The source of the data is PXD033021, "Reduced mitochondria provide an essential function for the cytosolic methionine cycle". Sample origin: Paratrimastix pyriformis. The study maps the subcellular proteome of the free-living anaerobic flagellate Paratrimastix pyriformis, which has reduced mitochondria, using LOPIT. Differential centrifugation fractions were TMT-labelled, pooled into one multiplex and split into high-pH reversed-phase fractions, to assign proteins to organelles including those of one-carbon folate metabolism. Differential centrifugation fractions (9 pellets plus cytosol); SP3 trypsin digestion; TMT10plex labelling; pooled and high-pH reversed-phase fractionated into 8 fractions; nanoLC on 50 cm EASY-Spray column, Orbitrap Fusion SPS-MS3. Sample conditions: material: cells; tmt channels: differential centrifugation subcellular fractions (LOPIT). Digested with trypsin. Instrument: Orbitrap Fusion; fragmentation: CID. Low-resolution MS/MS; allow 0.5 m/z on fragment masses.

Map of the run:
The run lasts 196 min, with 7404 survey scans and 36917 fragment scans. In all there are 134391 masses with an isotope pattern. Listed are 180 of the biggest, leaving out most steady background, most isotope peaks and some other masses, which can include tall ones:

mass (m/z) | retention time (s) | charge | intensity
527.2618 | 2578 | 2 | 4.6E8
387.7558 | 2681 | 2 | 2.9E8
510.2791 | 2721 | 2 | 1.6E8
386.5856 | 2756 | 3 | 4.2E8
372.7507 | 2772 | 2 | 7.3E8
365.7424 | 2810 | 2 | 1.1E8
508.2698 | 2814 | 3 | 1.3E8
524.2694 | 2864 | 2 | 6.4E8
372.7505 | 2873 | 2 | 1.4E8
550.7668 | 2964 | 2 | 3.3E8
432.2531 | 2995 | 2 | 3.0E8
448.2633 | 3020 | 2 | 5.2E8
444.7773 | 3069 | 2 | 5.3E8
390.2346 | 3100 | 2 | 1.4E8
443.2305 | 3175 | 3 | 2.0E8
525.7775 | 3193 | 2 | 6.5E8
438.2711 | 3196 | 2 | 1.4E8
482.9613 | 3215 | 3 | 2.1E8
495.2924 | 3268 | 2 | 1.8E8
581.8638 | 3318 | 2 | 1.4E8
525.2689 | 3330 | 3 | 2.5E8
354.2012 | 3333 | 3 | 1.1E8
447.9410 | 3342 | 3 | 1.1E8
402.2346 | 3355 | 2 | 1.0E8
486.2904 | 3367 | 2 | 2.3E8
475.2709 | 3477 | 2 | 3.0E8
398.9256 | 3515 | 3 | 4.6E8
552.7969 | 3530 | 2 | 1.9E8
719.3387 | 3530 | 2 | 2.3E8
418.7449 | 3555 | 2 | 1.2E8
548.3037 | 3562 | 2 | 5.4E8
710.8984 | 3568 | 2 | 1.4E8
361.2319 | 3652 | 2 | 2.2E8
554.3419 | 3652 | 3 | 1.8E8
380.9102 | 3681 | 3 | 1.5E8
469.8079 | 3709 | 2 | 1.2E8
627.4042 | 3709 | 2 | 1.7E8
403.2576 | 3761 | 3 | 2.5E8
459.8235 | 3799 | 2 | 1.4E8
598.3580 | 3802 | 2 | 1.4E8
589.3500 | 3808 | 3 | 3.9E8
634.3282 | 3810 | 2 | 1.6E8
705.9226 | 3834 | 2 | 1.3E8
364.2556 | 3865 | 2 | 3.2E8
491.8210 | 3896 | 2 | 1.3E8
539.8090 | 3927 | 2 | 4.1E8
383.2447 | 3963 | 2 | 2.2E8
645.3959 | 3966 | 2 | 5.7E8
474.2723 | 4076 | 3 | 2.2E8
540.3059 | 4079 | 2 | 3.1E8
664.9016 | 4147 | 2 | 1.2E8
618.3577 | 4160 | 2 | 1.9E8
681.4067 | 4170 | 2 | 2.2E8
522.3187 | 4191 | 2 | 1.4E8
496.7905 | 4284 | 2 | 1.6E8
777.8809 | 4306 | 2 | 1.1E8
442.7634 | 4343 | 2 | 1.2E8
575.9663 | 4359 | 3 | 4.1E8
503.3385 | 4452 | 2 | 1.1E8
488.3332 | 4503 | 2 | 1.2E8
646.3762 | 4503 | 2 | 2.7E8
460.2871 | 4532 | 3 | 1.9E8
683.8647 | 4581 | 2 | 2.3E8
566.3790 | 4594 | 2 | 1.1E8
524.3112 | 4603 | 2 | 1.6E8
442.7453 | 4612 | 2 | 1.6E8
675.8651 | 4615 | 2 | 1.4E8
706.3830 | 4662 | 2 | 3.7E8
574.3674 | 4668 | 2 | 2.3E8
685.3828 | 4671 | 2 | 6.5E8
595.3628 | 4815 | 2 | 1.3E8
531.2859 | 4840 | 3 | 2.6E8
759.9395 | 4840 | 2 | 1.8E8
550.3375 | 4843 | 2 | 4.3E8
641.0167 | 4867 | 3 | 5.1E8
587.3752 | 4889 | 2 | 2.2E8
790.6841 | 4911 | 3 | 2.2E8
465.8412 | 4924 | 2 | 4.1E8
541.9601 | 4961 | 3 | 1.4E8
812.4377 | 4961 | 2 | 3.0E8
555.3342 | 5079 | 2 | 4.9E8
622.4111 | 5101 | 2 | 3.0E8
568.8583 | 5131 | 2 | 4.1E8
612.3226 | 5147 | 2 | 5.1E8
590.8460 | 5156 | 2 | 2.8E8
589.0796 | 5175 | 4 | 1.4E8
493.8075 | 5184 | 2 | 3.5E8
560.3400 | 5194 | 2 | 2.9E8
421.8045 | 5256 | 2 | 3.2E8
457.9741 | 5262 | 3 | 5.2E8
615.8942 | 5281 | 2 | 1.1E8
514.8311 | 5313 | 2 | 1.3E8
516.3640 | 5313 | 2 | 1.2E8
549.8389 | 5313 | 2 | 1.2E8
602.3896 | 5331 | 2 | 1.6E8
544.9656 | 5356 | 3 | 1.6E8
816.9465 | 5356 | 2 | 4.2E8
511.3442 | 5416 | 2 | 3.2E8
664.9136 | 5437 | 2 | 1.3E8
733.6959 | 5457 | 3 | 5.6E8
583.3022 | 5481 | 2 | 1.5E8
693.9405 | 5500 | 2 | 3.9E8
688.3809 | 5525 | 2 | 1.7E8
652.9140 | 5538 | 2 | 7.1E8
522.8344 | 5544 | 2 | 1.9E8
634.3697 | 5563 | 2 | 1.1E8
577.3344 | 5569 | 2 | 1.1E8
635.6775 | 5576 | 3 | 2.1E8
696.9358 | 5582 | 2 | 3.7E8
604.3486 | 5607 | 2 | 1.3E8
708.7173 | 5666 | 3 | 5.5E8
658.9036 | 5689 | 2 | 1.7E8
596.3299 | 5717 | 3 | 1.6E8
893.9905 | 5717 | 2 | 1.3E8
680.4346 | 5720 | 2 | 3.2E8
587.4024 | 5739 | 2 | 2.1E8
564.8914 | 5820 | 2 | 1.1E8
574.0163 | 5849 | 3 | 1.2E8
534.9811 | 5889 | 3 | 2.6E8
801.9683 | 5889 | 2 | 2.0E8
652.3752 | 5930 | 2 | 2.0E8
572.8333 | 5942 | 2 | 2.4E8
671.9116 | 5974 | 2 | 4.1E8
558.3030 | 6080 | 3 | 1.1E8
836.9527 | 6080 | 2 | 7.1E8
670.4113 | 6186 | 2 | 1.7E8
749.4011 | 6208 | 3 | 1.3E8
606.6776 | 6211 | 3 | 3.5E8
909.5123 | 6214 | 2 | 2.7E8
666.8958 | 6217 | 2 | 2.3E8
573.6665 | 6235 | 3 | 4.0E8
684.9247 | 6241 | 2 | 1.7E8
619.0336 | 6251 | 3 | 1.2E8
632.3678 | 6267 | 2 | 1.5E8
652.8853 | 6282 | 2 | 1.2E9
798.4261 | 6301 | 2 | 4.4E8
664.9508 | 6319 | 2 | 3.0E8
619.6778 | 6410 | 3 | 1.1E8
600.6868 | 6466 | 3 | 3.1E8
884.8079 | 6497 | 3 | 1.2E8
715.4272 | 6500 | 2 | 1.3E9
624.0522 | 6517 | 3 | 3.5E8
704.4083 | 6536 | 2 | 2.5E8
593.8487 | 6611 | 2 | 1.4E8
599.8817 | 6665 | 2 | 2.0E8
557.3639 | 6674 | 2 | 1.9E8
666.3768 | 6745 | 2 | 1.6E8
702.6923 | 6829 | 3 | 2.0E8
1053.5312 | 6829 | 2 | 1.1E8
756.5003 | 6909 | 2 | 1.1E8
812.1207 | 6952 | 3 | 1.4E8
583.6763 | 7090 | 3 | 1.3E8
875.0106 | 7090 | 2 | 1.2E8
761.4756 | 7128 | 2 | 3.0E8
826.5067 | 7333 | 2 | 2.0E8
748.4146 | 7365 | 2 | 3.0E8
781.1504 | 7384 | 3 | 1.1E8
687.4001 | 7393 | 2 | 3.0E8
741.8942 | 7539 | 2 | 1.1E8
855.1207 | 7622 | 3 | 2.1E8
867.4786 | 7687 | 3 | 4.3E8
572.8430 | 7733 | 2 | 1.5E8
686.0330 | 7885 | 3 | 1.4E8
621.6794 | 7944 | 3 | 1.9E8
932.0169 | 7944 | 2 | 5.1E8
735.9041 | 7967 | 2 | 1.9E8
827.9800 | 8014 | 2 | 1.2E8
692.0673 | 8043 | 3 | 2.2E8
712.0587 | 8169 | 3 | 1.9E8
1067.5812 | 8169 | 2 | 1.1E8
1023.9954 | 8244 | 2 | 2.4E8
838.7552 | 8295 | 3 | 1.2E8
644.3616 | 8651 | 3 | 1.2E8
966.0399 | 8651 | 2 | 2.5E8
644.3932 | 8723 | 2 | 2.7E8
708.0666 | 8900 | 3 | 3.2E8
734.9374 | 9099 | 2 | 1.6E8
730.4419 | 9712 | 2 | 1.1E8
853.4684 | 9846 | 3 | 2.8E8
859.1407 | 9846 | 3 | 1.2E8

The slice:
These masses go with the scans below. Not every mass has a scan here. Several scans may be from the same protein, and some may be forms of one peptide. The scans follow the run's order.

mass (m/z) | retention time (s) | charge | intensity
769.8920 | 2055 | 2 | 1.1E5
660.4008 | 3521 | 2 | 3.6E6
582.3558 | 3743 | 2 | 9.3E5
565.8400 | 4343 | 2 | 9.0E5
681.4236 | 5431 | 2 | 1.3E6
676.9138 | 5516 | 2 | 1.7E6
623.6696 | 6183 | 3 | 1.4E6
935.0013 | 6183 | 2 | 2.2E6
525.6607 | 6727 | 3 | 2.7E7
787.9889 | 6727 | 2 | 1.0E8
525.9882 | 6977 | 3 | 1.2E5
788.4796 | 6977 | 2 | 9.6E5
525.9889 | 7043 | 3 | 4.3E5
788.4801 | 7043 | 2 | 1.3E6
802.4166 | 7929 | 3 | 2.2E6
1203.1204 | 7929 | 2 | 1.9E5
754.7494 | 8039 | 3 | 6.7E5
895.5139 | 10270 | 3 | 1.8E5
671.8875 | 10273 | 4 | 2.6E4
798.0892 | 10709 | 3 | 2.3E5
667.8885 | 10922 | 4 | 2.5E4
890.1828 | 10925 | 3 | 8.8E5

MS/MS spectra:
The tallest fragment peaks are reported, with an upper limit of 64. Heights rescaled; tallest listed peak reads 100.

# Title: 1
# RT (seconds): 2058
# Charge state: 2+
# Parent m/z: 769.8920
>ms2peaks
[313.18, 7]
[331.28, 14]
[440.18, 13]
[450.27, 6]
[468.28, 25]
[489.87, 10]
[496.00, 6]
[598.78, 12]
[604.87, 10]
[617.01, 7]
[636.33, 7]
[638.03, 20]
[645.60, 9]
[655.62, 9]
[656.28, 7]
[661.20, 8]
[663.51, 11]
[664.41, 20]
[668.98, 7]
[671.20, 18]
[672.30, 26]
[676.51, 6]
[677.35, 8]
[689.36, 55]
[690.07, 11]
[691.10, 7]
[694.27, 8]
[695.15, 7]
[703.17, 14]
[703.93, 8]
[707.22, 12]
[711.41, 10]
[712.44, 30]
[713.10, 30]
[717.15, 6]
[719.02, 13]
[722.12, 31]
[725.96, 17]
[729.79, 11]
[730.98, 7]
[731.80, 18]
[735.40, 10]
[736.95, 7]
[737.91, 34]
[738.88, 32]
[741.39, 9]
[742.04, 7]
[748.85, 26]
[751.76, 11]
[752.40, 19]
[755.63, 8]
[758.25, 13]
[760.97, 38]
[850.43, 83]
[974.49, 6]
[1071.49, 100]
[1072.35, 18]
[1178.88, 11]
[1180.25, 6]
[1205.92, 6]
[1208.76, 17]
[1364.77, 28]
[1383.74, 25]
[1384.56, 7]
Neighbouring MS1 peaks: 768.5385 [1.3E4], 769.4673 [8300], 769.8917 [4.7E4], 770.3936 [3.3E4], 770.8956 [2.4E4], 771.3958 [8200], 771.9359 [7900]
Best candidate: [TMT6plex]-THPVADQAEADR
Reliability: 0.99
Peak identities:
b(1)	331.28
a(2)	440.18
b(2)-18	450.27
b(2)	468.28
b(7)^2+	489.87
y(11)^2+	604.87
a(4)	636.33
b(4)	664.41
y(6)-17	672.30
y(6)	689.36
b(5)	735.40
parent-18^2+	760.97
b(6)	850.43
y(9)	974.49
y(10)	1071.49
y(10) iso1	1072.35
b(11)	1364.77

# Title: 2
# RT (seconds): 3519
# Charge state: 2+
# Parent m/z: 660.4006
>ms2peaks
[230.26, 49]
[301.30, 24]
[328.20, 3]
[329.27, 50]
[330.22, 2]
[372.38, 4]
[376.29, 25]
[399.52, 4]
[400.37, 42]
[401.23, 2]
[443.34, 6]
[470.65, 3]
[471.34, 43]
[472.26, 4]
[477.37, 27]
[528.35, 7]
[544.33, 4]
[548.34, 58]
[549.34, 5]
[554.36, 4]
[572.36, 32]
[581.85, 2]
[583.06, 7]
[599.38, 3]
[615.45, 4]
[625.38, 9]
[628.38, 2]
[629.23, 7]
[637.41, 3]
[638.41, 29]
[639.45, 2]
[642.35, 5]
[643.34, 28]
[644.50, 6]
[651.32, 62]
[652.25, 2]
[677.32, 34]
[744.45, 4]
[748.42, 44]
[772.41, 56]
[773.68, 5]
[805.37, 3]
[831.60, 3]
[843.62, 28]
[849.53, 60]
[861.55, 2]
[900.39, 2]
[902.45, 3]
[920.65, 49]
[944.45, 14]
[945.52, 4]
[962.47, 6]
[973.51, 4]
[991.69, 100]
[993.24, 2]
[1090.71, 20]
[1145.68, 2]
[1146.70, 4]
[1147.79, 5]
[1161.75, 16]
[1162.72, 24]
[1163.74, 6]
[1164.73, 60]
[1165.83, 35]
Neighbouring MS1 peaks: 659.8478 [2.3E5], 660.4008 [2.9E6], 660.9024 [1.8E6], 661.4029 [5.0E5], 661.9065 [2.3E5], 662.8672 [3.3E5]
Best candidate: [TMT6plex]-VAATAEATK[TMT6plex]
Reliability: 0.99
Peak identities:
a(1)	301.30
b(1)	329.27
a(2)	372.38
y(1)	376.29
b(2)	400.37
b(2) iso1	401.23
a(3)	443.34
b(3)	471.34
b(3) iso1	472.26
y(2)	477.37
y(3)	548.34
y(3) iso1	549.34
b(4)-18	554.36
b(4)	572.36
a(5)	615.45
b(5)-18	625.38
b(5)	643.34
b(5) iso1	644.50
parent-18^2+	651.32
y(4)	677.32
a(6)	744.45
y(5)	748.42
b(6)	772.41
b(7)	843.62
y(6)	849.53
y(7)-18	902.45
y(7)	920.65
b(8)	944.45
b(8) iso1	945.52
y(8)-18	973.51
y(8)	991.69

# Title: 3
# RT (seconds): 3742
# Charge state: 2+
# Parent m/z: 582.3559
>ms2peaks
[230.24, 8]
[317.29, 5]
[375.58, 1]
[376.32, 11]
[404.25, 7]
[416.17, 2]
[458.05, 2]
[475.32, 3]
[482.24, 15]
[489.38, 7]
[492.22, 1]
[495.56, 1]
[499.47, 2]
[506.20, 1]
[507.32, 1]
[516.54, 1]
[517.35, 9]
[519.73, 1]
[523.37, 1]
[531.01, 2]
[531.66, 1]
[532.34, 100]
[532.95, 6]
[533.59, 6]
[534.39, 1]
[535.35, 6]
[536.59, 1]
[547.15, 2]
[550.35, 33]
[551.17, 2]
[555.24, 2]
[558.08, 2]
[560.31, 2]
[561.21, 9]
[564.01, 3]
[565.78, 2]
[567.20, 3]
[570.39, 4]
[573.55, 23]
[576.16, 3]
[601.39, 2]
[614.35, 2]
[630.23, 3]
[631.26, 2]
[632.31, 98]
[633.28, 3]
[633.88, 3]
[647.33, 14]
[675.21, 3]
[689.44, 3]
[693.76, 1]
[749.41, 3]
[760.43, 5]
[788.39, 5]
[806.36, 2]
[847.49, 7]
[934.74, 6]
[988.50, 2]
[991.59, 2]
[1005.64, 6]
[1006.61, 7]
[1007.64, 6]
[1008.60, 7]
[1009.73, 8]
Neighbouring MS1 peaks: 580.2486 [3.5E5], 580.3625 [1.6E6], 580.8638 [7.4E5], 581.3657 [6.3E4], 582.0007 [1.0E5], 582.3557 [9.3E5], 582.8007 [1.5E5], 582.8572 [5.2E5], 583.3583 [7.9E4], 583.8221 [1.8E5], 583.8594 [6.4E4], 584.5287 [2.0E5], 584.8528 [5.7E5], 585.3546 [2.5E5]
Best candidate: [TMT6plex]-SSLN[Deamidated]GVK[TMT6plex]
Reliability: 0.99
Peak identities:
b(1)	317.29
y(1) or a(2)	376.32
b(2)	404.25
y(2)	475.32
a(3)	489.38
b(3)	517.35
y(3)	532.34
parent-18^2+	573.55
b(4)	632.31
b(4) iso1	633.28
y(4)	647.33
b(5)	689.44
b(6)	788.39
y(6)	847.49

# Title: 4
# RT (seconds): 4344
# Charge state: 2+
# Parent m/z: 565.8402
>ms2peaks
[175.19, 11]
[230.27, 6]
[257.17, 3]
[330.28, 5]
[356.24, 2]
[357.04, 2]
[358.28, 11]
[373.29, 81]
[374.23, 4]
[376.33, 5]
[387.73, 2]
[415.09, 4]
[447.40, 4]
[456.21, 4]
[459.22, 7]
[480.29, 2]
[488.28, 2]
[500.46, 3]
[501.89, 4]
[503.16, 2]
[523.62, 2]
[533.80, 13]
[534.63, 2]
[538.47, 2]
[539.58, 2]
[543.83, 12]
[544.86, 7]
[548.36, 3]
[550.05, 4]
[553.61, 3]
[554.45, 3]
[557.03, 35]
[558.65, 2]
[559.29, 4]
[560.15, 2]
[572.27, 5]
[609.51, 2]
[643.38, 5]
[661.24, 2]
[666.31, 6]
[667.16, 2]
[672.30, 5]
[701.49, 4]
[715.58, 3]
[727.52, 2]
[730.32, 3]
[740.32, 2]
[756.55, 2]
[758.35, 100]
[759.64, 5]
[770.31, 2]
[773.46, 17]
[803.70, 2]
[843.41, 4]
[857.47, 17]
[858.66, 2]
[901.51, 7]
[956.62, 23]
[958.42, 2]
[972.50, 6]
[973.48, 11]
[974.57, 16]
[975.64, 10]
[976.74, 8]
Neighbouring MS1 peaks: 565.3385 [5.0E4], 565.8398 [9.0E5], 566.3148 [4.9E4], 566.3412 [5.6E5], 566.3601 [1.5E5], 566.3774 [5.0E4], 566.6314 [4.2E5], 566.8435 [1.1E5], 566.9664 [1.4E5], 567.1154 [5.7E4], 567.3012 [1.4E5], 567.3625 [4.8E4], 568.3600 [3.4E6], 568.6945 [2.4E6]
Best candidate: [TMT6plex]-QTIADVVR
Reliability: 0.99
Peak identities:
y(1)	175.19
y(2)-17	257.17
a(1)	330.28
b(1)	358.28
y(3)	373.29
y(3) iso1	374.23
b(2)	459.22
y(4)	488.28
b(3)-18	554.45
parent-18^2+	557.03
y(5)	559.29
y(5) iso1	560.15
b(3)	572.27
b(4)	643.38
y(6)	672.30
b(5)	758.35
y(7)	773.46
b(6)	857.47
b(6) iso1	858.66
b(7)	956.62

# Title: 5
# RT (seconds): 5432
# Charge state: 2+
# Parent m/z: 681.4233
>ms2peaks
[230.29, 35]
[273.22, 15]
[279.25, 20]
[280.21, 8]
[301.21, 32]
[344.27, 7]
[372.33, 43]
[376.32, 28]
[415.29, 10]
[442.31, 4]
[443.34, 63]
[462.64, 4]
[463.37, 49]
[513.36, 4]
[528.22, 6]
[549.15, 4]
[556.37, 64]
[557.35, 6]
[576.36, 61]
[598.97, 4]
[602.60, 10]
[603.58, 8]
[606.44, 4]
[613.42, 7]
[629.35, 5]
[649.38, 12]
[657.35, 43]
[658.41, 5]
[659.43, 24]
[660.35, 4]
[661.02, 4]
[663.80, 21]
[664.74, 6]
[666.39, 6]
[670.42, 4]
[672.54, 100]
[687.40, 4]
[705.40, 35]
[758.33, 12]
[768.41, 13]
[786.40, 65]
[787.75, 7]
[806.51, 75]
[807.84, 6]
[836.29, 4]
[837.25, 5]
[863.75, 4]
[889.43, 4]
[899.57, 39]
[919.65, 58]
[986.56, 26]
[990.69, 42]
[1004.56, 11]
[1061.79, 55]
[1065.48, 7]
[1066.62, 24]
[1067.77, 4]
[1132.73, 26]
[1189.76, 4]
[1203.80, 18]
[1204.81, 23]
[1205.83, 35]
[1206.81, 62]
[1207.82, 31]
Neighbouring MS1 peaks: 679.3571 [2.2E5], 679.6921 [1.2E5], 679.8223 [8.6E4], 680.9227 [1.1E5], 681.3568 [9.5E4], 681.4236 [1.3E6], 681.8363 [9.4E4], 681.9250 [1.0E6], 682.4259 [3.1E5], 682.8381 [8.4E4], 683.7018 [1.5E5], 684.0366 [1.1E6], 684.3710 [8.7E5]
Best candidate: [TMT6plex]-AAALTELSK[TMT6plex]
Reliability: 0.99
Peak identities:
a(1)	273.22
b(1)	301.21
a(2)	344.27
b(2)	372.33
y(1)	376.32
a(3)	415.29
b(3)	443.34
y(2)	463.37
b(4)	556.37
b(4) iso1	557.35
y(3)	576.36
a(5)	629.35
b(5)	657.35
b(5) iso1	658.41
parent-18^2+	672.54
y(4)-18	687.40
y(4)	705.40
b(6)-18	768.41
b(6)	786.40
y(5)	806.51
b(7)	899.57
y(6)	919.65
b(8)	986.56
y(7)	990.69
y(8)	1061.79

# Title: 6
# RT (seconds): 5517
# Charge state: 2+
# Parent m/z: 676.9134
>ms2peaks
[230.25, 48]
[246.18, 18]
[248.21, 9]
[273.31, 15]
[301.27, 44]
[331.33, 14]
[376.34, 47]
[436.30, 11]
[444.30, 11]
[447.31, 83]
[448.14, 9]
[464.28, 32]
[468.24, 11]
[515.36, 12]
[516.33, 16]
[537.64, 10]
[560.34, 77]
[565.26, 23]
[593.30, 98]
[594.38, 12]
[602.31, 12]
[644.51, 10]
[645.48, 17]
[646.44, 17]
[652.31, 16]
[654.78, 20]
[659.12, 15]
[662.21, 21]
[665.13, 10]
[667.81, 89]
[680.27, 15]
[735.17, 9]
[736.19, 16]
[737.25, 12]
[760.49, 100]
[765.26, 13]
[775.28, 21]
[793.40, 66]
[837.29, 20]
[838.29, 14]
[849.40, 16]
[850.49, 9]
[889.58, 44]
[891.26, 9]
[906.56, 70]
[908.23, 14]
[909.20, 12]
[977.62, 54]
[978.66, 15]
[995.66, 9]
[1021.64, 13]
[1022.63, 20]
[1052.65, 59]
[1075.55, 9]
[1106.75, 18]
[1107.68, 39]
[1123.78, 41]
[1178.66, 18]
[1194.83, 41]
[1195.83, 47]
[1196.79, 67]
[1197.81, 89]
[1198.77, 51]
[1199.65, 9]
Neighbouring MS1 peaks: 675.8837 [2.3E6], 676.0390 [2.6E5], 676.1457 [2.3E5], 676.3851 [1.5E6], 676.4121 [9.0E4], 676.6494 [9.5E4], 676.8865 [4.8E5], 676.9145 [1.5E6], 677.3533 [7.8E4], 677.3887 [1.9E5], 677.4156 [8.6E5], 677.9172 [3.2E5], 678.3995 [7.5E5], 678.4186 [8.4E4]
Best candidate: [TMT6plex]-AYESIIAK[TMT6plex]
Reliability: 0.99
Peak identities:
a(1)	273.31
b(1)	301.27
y(1)	376.34
a(2)	436.30
y(2)	447.31
y(2) iso1	448.14
b(2)	464.28
y(3)	560.34
a(3)	565.26
b(3)	593.30
b(3) iso1	594.38
parent-18^2+	667.81
b(4)	680.27
y(5)	760.49
b(5)	793.40
y(6)	889.58
b(6)	906.56
b(7)	977.62
b(7) iso1	978.66
y(7)	1052.65

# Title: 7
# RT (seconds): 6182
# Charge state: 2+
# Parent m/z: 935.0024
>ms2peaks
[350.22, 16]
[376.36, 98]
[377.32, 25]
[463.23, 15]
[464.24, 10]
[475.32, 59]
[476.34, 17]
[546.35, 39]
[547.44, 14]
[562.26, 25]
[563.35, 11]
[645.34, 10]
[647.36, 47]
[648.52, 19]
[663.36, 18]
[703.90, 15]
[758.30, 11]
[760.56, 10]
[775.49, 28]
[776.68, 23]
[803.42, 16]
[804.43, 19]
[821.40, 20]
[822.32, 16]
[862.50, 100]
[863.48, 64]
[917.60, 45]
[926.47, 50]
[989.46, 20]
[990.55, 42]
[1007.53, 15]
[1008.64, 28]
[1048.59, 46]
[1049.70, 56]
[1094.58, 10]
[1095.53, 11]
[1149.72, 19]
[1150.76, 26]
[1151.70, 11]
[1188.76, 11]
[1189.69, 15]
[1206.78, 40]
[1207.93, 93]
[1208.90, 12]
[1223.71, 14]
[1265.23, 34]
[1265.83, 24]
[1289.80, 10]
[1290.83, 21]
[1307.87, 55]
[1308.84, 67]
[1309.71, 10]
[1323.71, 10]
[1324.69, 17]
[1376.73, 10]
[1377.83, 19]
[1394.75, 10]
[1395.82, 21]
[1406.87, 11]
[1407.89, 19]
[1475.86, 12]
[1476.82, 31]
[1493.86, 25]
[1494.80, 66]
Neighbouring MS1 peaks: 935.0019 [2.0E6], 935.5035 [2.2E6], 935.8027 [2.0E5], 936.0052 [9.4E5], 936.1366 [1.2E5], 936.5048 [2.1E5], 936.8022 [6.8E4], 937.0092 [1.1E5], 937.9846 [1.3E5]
Best candidate: ADYIVTGTWSQTAVK[TMT6plex]
Reliability: 0.99
Peak identities:
b(3)	350.22
y(1)	376.36
y(1) iso1	377.32
b(4)	463.23
y(2)	475.32
y(2) iso1	476.34
y(3)	546.35
y(3) iso1	547.44
b(5)	562.26
b(5) iso1	563.35
b(6)-18	645.34
y(4)	647.36
y(4) iso1	648.52
b(6)	663.36
y(11)^2+	703.90
y(12)^2+	760.56
y(5)	775.49
b(8)-18	803.42
b(8)	821.40
y(6)	862.50
y(6) iso1	863.48
parent-18^2+	926.47
b(9)-18	989.46
b(9)	1007.53
y(7)	1048.59
b(10)	1094.58
y(8)	1149.72
y(9)	1206.78
y(10)	1307.87
b(12)	1323.71
b(13)-18	1376.73
b(13)	1394.75
y(11)	1406.87
b(14)	1493.86

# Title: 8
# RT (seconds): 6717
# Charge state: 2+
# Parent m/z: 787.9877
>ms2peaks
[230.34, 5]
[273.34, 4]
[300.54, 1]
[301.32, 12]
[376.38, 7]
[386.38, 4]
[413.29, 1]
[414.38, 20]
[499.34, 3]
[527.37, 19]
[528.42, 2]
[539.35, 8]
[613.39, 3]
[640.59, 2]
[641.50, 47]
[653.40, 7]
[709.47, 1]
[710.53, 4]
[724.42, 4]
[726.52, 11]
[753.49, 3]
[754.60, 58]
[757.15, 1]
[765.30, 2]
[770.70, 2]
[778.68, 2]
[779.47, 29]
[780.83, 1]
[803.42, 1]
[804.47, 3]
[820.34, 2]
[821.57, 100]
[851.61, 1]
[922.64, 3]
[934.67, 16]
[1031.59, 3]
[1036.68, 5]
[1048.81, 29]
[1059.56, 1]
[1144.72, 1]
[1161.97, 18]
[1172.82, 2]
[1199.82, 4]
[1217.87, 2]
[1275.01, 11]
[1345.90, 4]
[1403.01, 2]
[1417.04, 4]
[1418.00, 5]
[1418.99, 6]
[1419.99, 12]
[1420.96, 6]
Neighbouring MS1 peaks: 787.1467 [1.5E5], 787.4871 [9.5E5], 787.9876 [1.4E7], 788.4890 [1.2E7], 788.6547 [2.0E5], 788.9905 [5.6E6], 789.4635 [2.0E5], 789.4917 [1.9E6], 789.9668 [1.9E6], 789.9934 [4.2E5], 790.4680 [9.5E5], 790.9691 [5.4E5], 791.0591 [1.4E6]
Best candidate: [TMT6plex]-ALLNLPANYK[TMT6plex]
Reliability: 0.99
Peak identities:
a(1)	273.34
b(1)	301.32
y(1)	376.38
a(2)	386.38
b(2)	414.38
a(3)	499.34
b(3)	527.37
b(3) iso1	528.42
y(2)	539.35
a(4)	613.39
b(4)	641.50
y(3)	653.40
y(4)	724.42
a(5)	726.52
b(5)	754.60
y(5)-17	804.47
y(5)	821.57
b(6)	851.61
b(7)	922.64
y(6)	934.67
y(7)-17	1031.59
b(8)	1036.68
y(7)	1048.81
y(8)	1161.97
b(9)	1199.82
y(9)	1275.01

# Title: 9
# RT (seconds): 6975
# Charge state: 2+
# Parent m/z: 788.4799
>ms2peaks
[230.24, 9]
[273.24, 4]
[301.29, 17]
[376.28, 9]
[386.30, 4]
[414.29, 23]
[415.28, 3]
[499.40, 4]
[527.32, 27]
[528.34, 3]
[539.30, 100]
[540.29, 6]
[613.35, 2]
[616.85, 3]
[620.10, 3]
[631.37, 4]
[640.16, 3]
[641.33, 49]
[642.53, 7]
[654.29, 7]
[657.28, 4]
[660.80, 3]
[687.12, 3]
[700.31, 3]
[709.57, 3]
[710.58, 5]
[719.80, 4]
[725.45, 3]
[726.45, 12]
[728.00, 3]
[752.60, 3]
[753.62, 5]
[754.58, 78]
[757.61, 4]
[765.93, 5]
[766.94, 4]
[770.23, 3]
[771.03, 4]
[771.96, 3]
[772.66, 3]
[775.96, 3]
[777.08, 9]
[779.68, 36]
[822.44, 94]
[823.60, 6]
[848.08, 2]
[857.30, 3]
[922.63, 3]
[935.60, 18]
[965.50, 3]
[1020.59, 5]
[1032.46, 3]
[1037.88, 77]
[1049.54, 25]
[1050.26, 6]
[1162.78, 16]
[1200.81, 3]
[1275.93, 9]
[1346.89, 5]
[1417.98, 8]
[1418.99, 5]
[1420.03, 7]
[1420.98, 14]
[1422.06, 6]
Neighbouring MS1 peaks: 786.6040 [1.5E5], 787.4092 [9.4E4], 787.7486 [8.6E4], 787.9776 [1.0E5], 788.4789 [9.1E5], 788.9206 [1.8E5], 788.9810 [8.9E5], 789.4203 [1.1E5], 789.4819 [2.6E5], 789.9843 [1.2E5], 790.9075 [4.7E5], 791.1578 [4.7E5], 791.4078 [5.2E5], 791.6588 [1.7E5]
Relative to scan 8, the neutral mass is about 0.98 Da heavier. Shared peaks include that scan's b(1), b(2), b(3), b(4), b(5), b(7), y(1) and y(2).
Best candidate: [TMT6plex]-ALLNLPAN[Deamidated]YK[TMT6plex]
Reliability: 0.99
Peak identities:
a(1)	273.24
b(1)	301.29
y(1)	376.28
a(2)	386.30
b(2)	414.29
b(2) iso1	415.28
a(3)	499.40
b(3)	527.32
b(3) iso1	528.34
y(2)	539.30
y(2) iso1	540.29
a(4)	613.35
b(4)	641.33
b(4) iso1	642.53
y(3)	654.29
y(4)	725.45
a(5)	726.45
b(5)	754.58
parent-18^2+	779.68
y(5)	822.44
b(7)	922.63
y(6)	935.60
b(8)-17	1020.59
b(8)	1037.88
y(7)	1049.54
y(8)	1162.78
b(9)	1200.81
y(9)	1275.93

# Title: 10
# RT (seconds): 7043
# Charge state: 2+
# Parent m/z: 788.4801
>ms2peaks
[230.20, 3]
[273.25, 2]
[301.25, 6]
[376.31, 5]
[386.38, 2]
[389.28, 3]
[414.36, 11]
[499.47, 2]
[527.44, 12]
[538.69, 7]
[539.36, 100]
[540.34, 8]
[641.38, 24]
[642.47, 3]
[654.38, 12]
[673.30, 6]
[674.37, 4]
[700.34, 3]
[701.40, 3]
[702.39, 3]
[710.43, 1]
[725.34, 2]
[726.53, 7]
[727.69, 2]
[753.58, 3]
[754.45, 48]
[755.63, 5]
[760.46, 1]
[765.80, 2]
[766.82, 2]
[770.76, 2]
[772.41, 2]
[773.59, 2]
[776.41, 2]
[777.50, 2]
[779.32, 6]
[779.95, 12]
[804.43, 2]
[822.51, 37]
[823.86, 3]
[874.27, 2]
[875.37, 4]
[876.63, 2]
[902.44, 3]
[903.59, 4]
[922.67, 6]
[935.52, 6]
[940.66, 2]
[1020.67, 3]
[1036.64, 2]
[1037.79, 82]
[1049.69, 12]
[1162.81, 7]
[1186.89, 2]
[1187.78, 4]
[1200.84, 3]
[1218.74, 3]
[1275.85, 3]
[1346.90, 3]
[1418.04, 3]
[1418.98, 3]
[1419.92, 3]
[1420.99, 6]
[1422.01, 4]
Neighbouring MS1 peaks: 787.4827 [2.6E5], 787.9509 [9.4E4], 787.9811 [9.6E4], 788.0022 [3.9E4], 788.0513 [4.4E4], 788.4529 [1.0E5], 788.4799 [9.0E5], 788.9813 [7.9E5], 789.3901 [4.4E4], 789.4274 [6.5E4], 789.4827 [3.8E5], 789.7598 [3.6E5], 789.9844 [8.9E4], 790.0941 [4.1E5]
Same precursor as scan 9. Shared peaks include that scan's y(2), y(3), y(4), y(5), y(6), y(7), y(8) and y(9).
Best candidate: [TMT6plex]-ALLNLPAN[Deamidated]YK[TMT6plex]
Reliability: 0.99
Peak identities:
a(1)	273.25
b(1)	301.25
y(1)	376.31
a(2)	386.38
b(2)	414.36
a(3)	499.47
b(3)	527.44
y(2)	539.36
y(2) iso1	540.34
b(4)	641.38
b(4) iso1	642.47
y(3)	654.38
y(4)	725.34
a(5)	726.53
b(5)	754.45
b(5) iso1	755.63
y(5)	822.51
b(7)	922.67
y(6)	935.52
b(8)-17	1020.67
b(8)	1037.79
y(7)	1049.69
y(8)	1162.81
b(9)	1200.84
y(9)	1275.85

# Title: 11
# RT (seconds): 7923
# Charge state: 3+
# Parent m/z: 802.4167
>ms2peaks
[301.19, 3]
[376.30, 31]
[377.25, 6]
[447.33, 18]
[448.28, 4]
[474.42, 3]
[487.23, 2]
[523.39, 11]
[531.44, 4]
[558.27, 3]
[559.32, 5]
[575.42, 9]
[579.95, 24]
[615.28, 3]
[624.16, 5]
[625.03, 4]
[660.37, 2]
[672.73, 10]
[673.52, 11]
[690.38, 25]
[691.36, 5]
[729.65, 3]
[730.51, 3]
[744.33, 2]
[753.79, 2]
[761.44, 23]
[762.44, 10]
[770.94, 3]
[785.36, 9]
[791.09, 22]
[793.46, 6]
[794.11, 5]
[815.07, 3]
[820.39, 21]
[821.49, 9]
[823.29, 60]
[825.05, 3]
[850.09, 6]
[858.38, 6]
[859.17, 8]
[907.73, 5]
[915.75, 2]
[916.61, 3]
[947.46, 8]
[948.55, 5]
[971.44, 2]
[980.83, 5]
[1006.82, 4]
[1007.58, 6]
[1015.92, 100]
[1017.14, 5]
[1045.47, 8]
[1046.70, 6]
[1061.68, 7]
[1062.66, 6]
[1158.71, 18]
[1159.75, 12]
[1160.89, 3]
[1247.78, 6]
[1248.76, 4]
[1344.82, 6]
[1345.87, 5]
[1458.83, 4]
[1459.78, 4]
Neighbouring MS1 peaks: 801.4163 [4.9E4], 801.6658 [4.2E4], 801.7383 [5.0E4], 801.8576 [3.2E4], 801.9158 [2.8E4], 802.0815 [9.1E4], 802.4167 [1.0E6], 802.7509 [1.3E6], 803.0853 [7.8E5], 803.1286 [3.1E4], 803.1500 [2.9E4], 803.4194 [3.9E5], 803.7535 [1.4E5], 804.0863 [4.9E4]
Best candidate: [TMT6plex]-TIDTC[Carbamidomethyl]PQIWNWADQAK[TMT6plex]
Reliability: 0.99
Peak identities:
y(1)	376.30
y(1) iso1	377.25
y(2)	447.33
y(2) iso1	448.28
y(6)^2+	474.42
b(7)^2+	523.39
b(3)	559.32
y(3)	575.42
b(8)^2+	579.95
b(4)	660.37
b(9)^2+	672.73
y(4)	690.38
y(4) iso1	691.36
y(5)	761.44
y(5) iso1	762.44
y(11)^2+	793.46
b(5)	820.39
b(5) iso1	821.49
b(11)^2+	823.29
b(12)^2+	858.38
y(6)	947.46
y(6) iso1	948.55
b(15)^2+	1015.92
b(7)	1045.47
y(7)	1061.68
b(8)	1158.71
b(8) iso1	1159.75
y(8)	1247.78
y(8) iso1	1248.76
b(9)	1344.82
b(9) iso1	1345.87
b(10)	1458.83
b(10) iso1	1459.78

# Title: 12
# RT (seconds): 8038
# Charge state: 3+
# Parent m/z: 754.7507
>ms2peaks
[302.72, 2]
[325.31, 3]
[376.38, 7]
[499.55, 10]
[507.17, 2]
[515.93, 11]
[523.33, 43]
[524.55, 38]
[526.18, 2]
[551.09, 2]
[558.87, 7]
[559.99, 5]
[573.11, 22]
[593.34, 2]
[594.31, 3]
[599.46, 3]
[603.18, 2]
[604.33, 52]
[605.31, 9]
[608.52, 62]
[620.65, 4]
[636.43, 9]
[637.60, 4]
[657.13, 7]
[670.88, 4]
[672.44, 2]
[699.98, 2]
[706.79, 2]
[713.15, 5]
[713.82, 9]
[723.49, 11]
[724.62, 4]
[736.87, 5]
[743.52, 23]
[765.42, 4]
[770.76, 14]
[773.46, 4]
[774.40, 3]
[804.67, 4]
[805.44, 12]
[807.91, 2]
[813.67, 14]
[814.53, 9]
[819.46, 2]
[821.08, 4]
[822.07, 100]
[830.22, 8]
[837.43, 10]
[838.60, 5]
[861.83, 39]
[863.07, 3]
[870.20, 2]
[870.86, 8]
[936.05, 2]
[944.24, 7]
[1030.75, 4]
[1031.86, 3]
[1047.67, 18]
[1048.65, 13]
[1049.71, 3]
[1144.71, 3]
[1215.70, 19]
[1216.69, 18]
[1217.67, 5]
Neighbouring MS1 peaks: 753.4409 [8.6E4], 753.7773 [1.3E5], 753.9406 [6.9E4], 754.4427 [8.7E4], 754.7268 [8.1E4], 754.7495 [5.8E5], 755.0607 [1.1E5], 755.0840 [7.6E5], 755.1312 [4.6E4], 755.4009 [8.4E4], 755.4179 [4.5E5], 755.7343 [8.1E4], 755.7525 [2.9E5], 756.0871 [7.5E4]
Best candidate: [TMT6plex]-LIHC[Carbamidomethyl]EDFAPLNSIFK[TMT6plex]
Reliability: 0.99
Peak identities:
y(1)	376.38
b(6)^2+	499.55
y(2)	523.33
b(7)^2+	573.11
b(3)	593.34
b(8)^2+	608.52
y(3)	636.43
y(3) iso1	637.60
b(10)^2+	713.82
y(4)	723.49
y(4) iso1	724.62
b(11)^2+	770.76
b(12)^2+	813.67
y(5)-18	819.46
y(5)	837.43
y(5) iso1	838.60
b(13)^2+	870.86
b(14)^2+	944.24
y(7)	1047.67
y(7) iso1	1048.65
b(7)	1144.71
b(8)	1215.70
b(8) iso1	1216.69

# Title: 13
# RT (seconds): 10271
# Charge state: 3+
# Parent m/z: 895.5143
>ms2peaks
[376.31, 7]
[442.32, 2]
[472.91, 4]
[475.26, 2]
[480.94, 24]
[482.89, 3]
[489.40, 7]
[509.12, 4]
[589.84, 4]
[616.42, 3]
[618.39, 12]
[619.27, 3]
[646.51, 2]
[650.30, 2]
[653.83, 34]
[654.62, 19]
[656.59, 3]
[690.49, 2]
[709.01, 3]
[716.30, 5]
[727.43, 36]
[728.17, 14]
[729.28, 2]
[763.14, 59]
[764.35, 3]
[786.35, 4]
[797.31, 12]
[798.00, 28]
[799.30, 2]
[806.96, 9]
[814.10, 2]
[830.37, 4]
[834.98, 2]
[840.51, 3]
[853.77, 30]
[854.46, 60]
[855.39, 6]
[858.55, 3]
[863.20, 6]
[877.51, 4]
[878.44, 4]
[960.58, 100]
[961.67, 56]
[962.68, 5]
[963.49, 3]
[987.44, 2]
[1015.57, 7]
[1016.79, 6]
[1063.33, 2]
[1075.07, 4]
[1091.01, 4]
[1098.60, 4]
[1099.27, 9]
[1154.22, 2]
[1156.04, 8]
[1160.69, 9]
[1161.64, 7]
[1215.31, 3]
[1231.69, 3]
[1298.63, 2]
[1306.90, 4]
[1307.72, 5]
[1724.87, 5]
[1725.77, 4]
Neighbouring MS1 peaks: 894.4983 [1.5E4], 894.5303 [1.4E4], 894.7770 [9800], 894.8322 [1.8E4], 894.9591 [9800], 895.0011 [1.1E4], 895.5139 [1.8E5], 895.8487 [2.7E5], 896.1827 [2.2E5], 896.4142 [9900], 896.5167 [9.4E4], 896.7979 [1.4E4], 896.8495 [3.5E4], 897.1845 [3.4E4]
Best candidate: [TMT6plex]-VLFLQGGAYGAFASIPM[Oxidation]NLLK[TMT6plex]
Reliability: 0.99
Peak identities:
y(1)	376.31
b(2)	442.32
y(6)^2+	480.94
y(2)	489.40
y(9)^2+	616.42
b(10)^2+	618.39
b(11)^2+	653.83
b(12)^2+	727.43
b(13)^2+	763.14
b(14)-18^2+	797.31
b(15)-18^2+	854.46
b(15)^2+	863.20
y(6)	960.58
y(6) iso1	961.67
b(8)	1015.57
b(19)^2+	1098.60
y(8)	1160.69
y(9)	1231.69
b(15)	1724.87
b(15) iso1	1725.77

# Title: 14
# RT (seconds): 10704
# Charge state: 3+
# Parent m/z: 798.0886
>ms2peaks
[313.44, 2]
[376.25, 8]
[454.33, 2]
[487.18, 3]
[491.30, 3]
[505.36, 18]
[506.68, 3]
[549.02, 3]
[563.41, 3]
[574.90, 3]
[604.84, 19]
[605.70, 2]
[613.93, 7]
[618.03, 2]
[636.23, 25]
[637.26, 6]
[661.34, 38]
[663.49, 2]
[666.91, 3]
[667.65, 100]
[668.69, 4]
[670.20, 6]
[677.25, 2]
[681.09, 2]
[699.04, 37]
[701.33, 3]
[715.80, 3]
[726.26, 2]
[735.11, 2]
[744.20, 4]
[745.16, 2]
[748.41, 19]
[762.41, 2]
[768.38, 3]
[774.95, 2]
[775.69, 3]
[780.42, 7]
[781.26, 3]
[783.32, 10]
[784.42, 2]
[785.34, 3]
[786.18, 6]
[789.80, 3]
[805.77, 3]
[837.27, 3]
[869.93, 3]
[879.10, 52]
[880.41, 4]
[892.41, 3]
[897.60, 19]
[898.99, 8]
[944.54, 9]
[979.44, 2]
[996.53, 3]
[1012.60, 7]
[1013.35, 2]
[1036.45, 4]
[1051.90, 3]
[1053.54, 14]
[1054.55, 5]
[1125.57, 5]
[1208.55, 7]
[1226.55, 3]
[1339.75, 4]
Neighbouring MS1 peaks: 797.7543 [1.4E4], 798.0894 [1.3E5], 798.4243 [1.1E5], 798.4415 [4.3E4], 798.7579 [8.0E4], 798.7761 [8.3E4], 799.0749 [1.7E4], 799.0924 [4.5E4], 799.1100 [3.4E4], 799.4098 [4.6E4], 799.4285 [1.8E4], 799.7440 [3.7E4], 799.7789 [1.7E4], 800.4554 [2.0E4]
Best candidate: [TMT6plex]-FDEDYILTLGVNFMEK[TMT6plex]
Reliability: 0.99
Peak identities:
y(1)	376.25
y(2)	505.36
b(8)-18^2+	604.84
b(8)^2+	613.93
y(3)	636.23
y(3) iso1	637.26
b(9)-18^2+	661.34
b(10)^2+	699.04
b(11)^2+	748.41
y(4)	783.32
y(4) iso1	784.42
b(13)^2+	879.10
y(5)-17	880.41
y(5)	897.60
b(14)^2+	944.54
y(6)-17	979.44
y(6)	996.53
b(6)	1012.60
y(7)	1053.54
y(7) iso1	1054.55
b(7)	1125.57
b(8)	1226.55
b(9)	1339.75

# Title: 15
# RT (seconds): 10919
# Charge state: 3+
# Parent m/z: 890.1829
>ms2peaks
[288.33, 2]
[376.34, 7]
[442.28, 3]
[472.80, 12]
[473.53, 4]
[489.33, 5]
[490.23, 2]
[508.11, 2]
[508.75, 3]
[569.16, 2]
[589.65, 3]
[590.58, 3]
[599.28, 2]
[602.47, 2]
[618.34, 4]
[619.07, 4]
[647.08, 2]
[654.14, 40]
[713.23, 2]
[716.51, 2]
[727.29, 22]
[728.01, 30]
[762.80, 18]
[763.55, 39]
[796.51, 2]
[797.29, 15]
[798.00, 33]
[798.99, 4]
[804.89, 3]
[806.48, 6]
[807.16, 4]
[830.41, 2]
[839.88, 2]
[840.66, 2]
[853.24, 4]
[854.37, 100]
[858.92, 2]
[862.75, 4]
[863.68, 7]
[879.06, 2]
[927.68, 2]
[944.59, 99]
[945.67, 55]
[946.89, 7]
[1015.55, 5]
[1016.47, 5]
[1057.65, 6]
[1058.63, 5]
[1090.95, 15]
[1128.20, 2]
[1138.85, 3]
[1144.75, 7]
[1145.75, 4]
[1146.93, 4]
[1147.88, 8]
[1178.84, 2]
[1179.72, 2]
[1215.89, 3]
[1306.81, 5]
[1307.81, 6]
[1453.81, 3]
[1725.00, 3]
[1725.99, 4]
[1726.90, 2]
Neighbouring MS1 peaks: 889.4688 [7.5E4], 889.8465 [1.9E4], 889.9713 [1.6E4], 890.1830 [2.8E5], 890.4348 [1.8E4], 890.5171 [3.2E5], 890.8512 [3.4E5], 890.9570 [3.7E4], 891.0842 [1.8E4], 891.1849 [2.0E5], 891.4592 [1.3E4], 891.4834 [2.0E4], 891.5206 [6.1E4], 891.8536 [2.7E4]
Relative to scan 13, the neutral mass is about 15.99 Da lighter. Shared peaks include that scan's b(2), b(8), b(10)^2+, b(11)^2+, b(12)^2+, b(13)^2+, y(1) and y(2). Moved by the same mass, divided by the ion's charge: scan 13's b(19)^2+ to 1090.95, y(8) to 1144.75, y(9) to 1215.89.
Best candidate: [TMT6plex]-VLFLQGGAYGAFASIPMNLLK[TMT6plex]
Reliability: 0.99
Peak identities:
y(1)	376.34
b(2)	442.28
y(6)^2+ or b(7)^2+	472.80
y(2)	489.33
y(2) iso1	490.23
y(3)	602.47
b(10)^2+	618.34
b(11)^2+	654.14
y(4)	716.51
b(12)^2+	727.29
b(13)^2+	762.80
b(14)-18^2+	797.29
b(14)^2+	806.48
y(6) or b(7)	944.59
b(8)	1015.55
y(7)	1057.65
b(19)^2+	1090.95
y(8)	1144.75
y(8) iso1	1145.75
y(9)	1215.89
b(11)	1306.81
b(12)	1453.81

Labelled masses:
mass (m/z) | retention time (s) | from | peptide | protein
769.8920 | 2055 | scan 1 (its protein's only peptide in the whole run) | [TMT6plex]-THPVADQAEADR | Protein kinase domain-containing protein (A0ABQ8USM6) (rests on one peptide)
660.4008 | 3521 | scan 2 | [TMT6plex]-VAATAEATK[TMT6plex] | Phosphoserine aminotransferase (A0ABQ8URU9)
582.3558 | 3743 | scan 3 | [TMT6plex]-SSLN[Deamidated]GVK[TMT6plex] | Septum-promoting GTP-binding protein 1 (A0ABQ8UVF3)
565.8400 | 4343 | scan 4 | [TMT6plex]-QTIADVVR | Ubiquitin thioesterase OTU1 (A0ABQ8UAQ2)
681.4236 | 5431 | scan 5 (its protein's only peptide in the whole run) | [TMT6plex]-AAALTELSK[TMT6plex] | CCR4-NOT transcription complex subunit 9 (A0ABQ8UEQ3) (rests on one peptide)
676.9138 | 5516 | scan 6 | [TMT6plex]-AYESIIAK[TMT6plex] | Phosphoserine aminotransferase (A0ABQ8URU9)
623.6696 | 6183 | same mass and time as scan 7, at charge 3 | ADYIVTGTWSQTAVK[TMT6plex] | Phosphoserine aminotransferase (A0ABQ8URU9)
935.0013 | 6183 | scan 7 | ADYIVTGTWSQTAVK[TMT6plex] | Phosphoserine aminotransferase (A0ABQ8URU9)
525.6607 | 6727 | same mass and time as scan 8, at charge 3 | [TMT6plex]-ALLNLPANYK[TMT6plex] | Phosphoserine aminotransferase (A0ABQ8URU9)
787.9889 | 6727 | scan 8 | [TMT6plex]-ALLNLPANYK[TMT6plex] | Phosphoserine aminotransferase (A0ABQ8URU9)
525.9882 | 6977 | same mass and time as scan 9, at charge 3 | [TMT6plex]-ALLNLPAN[Deamidated]YK[TMT6plex] | Phosphoserine aminotransferase (A0ABQ8URU9)
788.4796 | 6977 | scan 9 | [TMT6plex]-ALLNLPAN[Deamidated]YK[TMT6plex] | Phosphoserine aminotransferase (A0ABQ8URU9)
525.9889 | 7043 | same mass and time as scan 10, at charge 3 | [TMT6plex]-ALLNLPAN[Deamidated]YK[TMT6plex] | Phosphoserine aminotransferase (A0ABQ8URU9)
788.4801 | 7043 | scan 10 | [TMT6plex]-ALLNLPAN[Deamidated]YK[TMT6plex] | Phosphoserine aminotransferase (A0ABQ8URU9)
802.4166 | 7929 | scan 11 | [TMT6plex]-TIDTC[Carbamidomethyl]PQIWNWADQAK[TMT6plex] | Phosphoserine aminotransferase (A0ABQ8URU9)
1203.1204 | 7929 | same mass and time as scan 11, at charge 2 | [TMT6plex]-TIDTC[Carbamidomethyl]PQIWNWADQAK[TMT6plex] | Phosphoserine aminotransferase (A0ABQ8URU9)
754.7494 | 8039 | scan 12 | [TMT6plex]-LIHC[Carbamidomethyl]EDFAPLNSIFK[TMT6plex] | Ubiquitin thioesterase OTU1 (A0ABQ8UAQ2)
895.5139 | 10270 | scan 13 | [TMT6plex]-VLFLQGGAYGAFASIPM[Oxidation]NLLK[TMT6plex] | Phosphoserine aminotransferase (A0ABQ8URU9)
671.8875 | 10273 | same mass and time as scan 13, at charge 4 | [TMT6plex]-VLFLQGGAYGAFASIPM[Oxidation]NLLK[TMT6plex] | Phosphoserine aminotransferase (A0ABQ8URU9)
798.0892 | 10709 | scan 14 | [TMT6plex]-FDEDYILTLGVNFMEK[TMT6plex] | Septum-promoting GTP-binding protein 1 (A0ABQ8UVF3)
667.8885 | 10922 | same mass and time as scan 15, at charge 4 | [TMT6plex]-VLFLQGGAYGAFASIPMNLLK[TMT6plex] | Phosphoserine aminotransferase (A0ABQ8URU9)
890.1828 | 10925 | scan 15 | [TMT6plex]-VLFLQGGAYGAFASIPMNLLK[TMT6plex] | Phosphoserine aminotransferase (A0ABQ8URU9)

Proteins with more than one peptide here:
- Scans 2, 6, 7, 8, 9, 10, 11, 13 and 15: 6 peptides of Phosphoserine aminotransferase (PAPYR_1542, A0ABQ8URU9). These scans cover residues 49-56, 63-93, 99-113, 123-131 and 224-239 of its 387 residues.
- Scans 3 and 14: 2 peptides of Septum-promoting GTP-binding protein 1 (PAPYR_1248, A0ABQ8UVF3). These scans cover residues 32-47 and 93-99 of its 907 residues.
- Scans 4 and 12: 2 peptides of Ubiquitin thioesterase OTU1 (PAPYR_8426, A0ABQ8UAQ2). These scans cover residues 707-721 and 838-845 of its 1014 residues.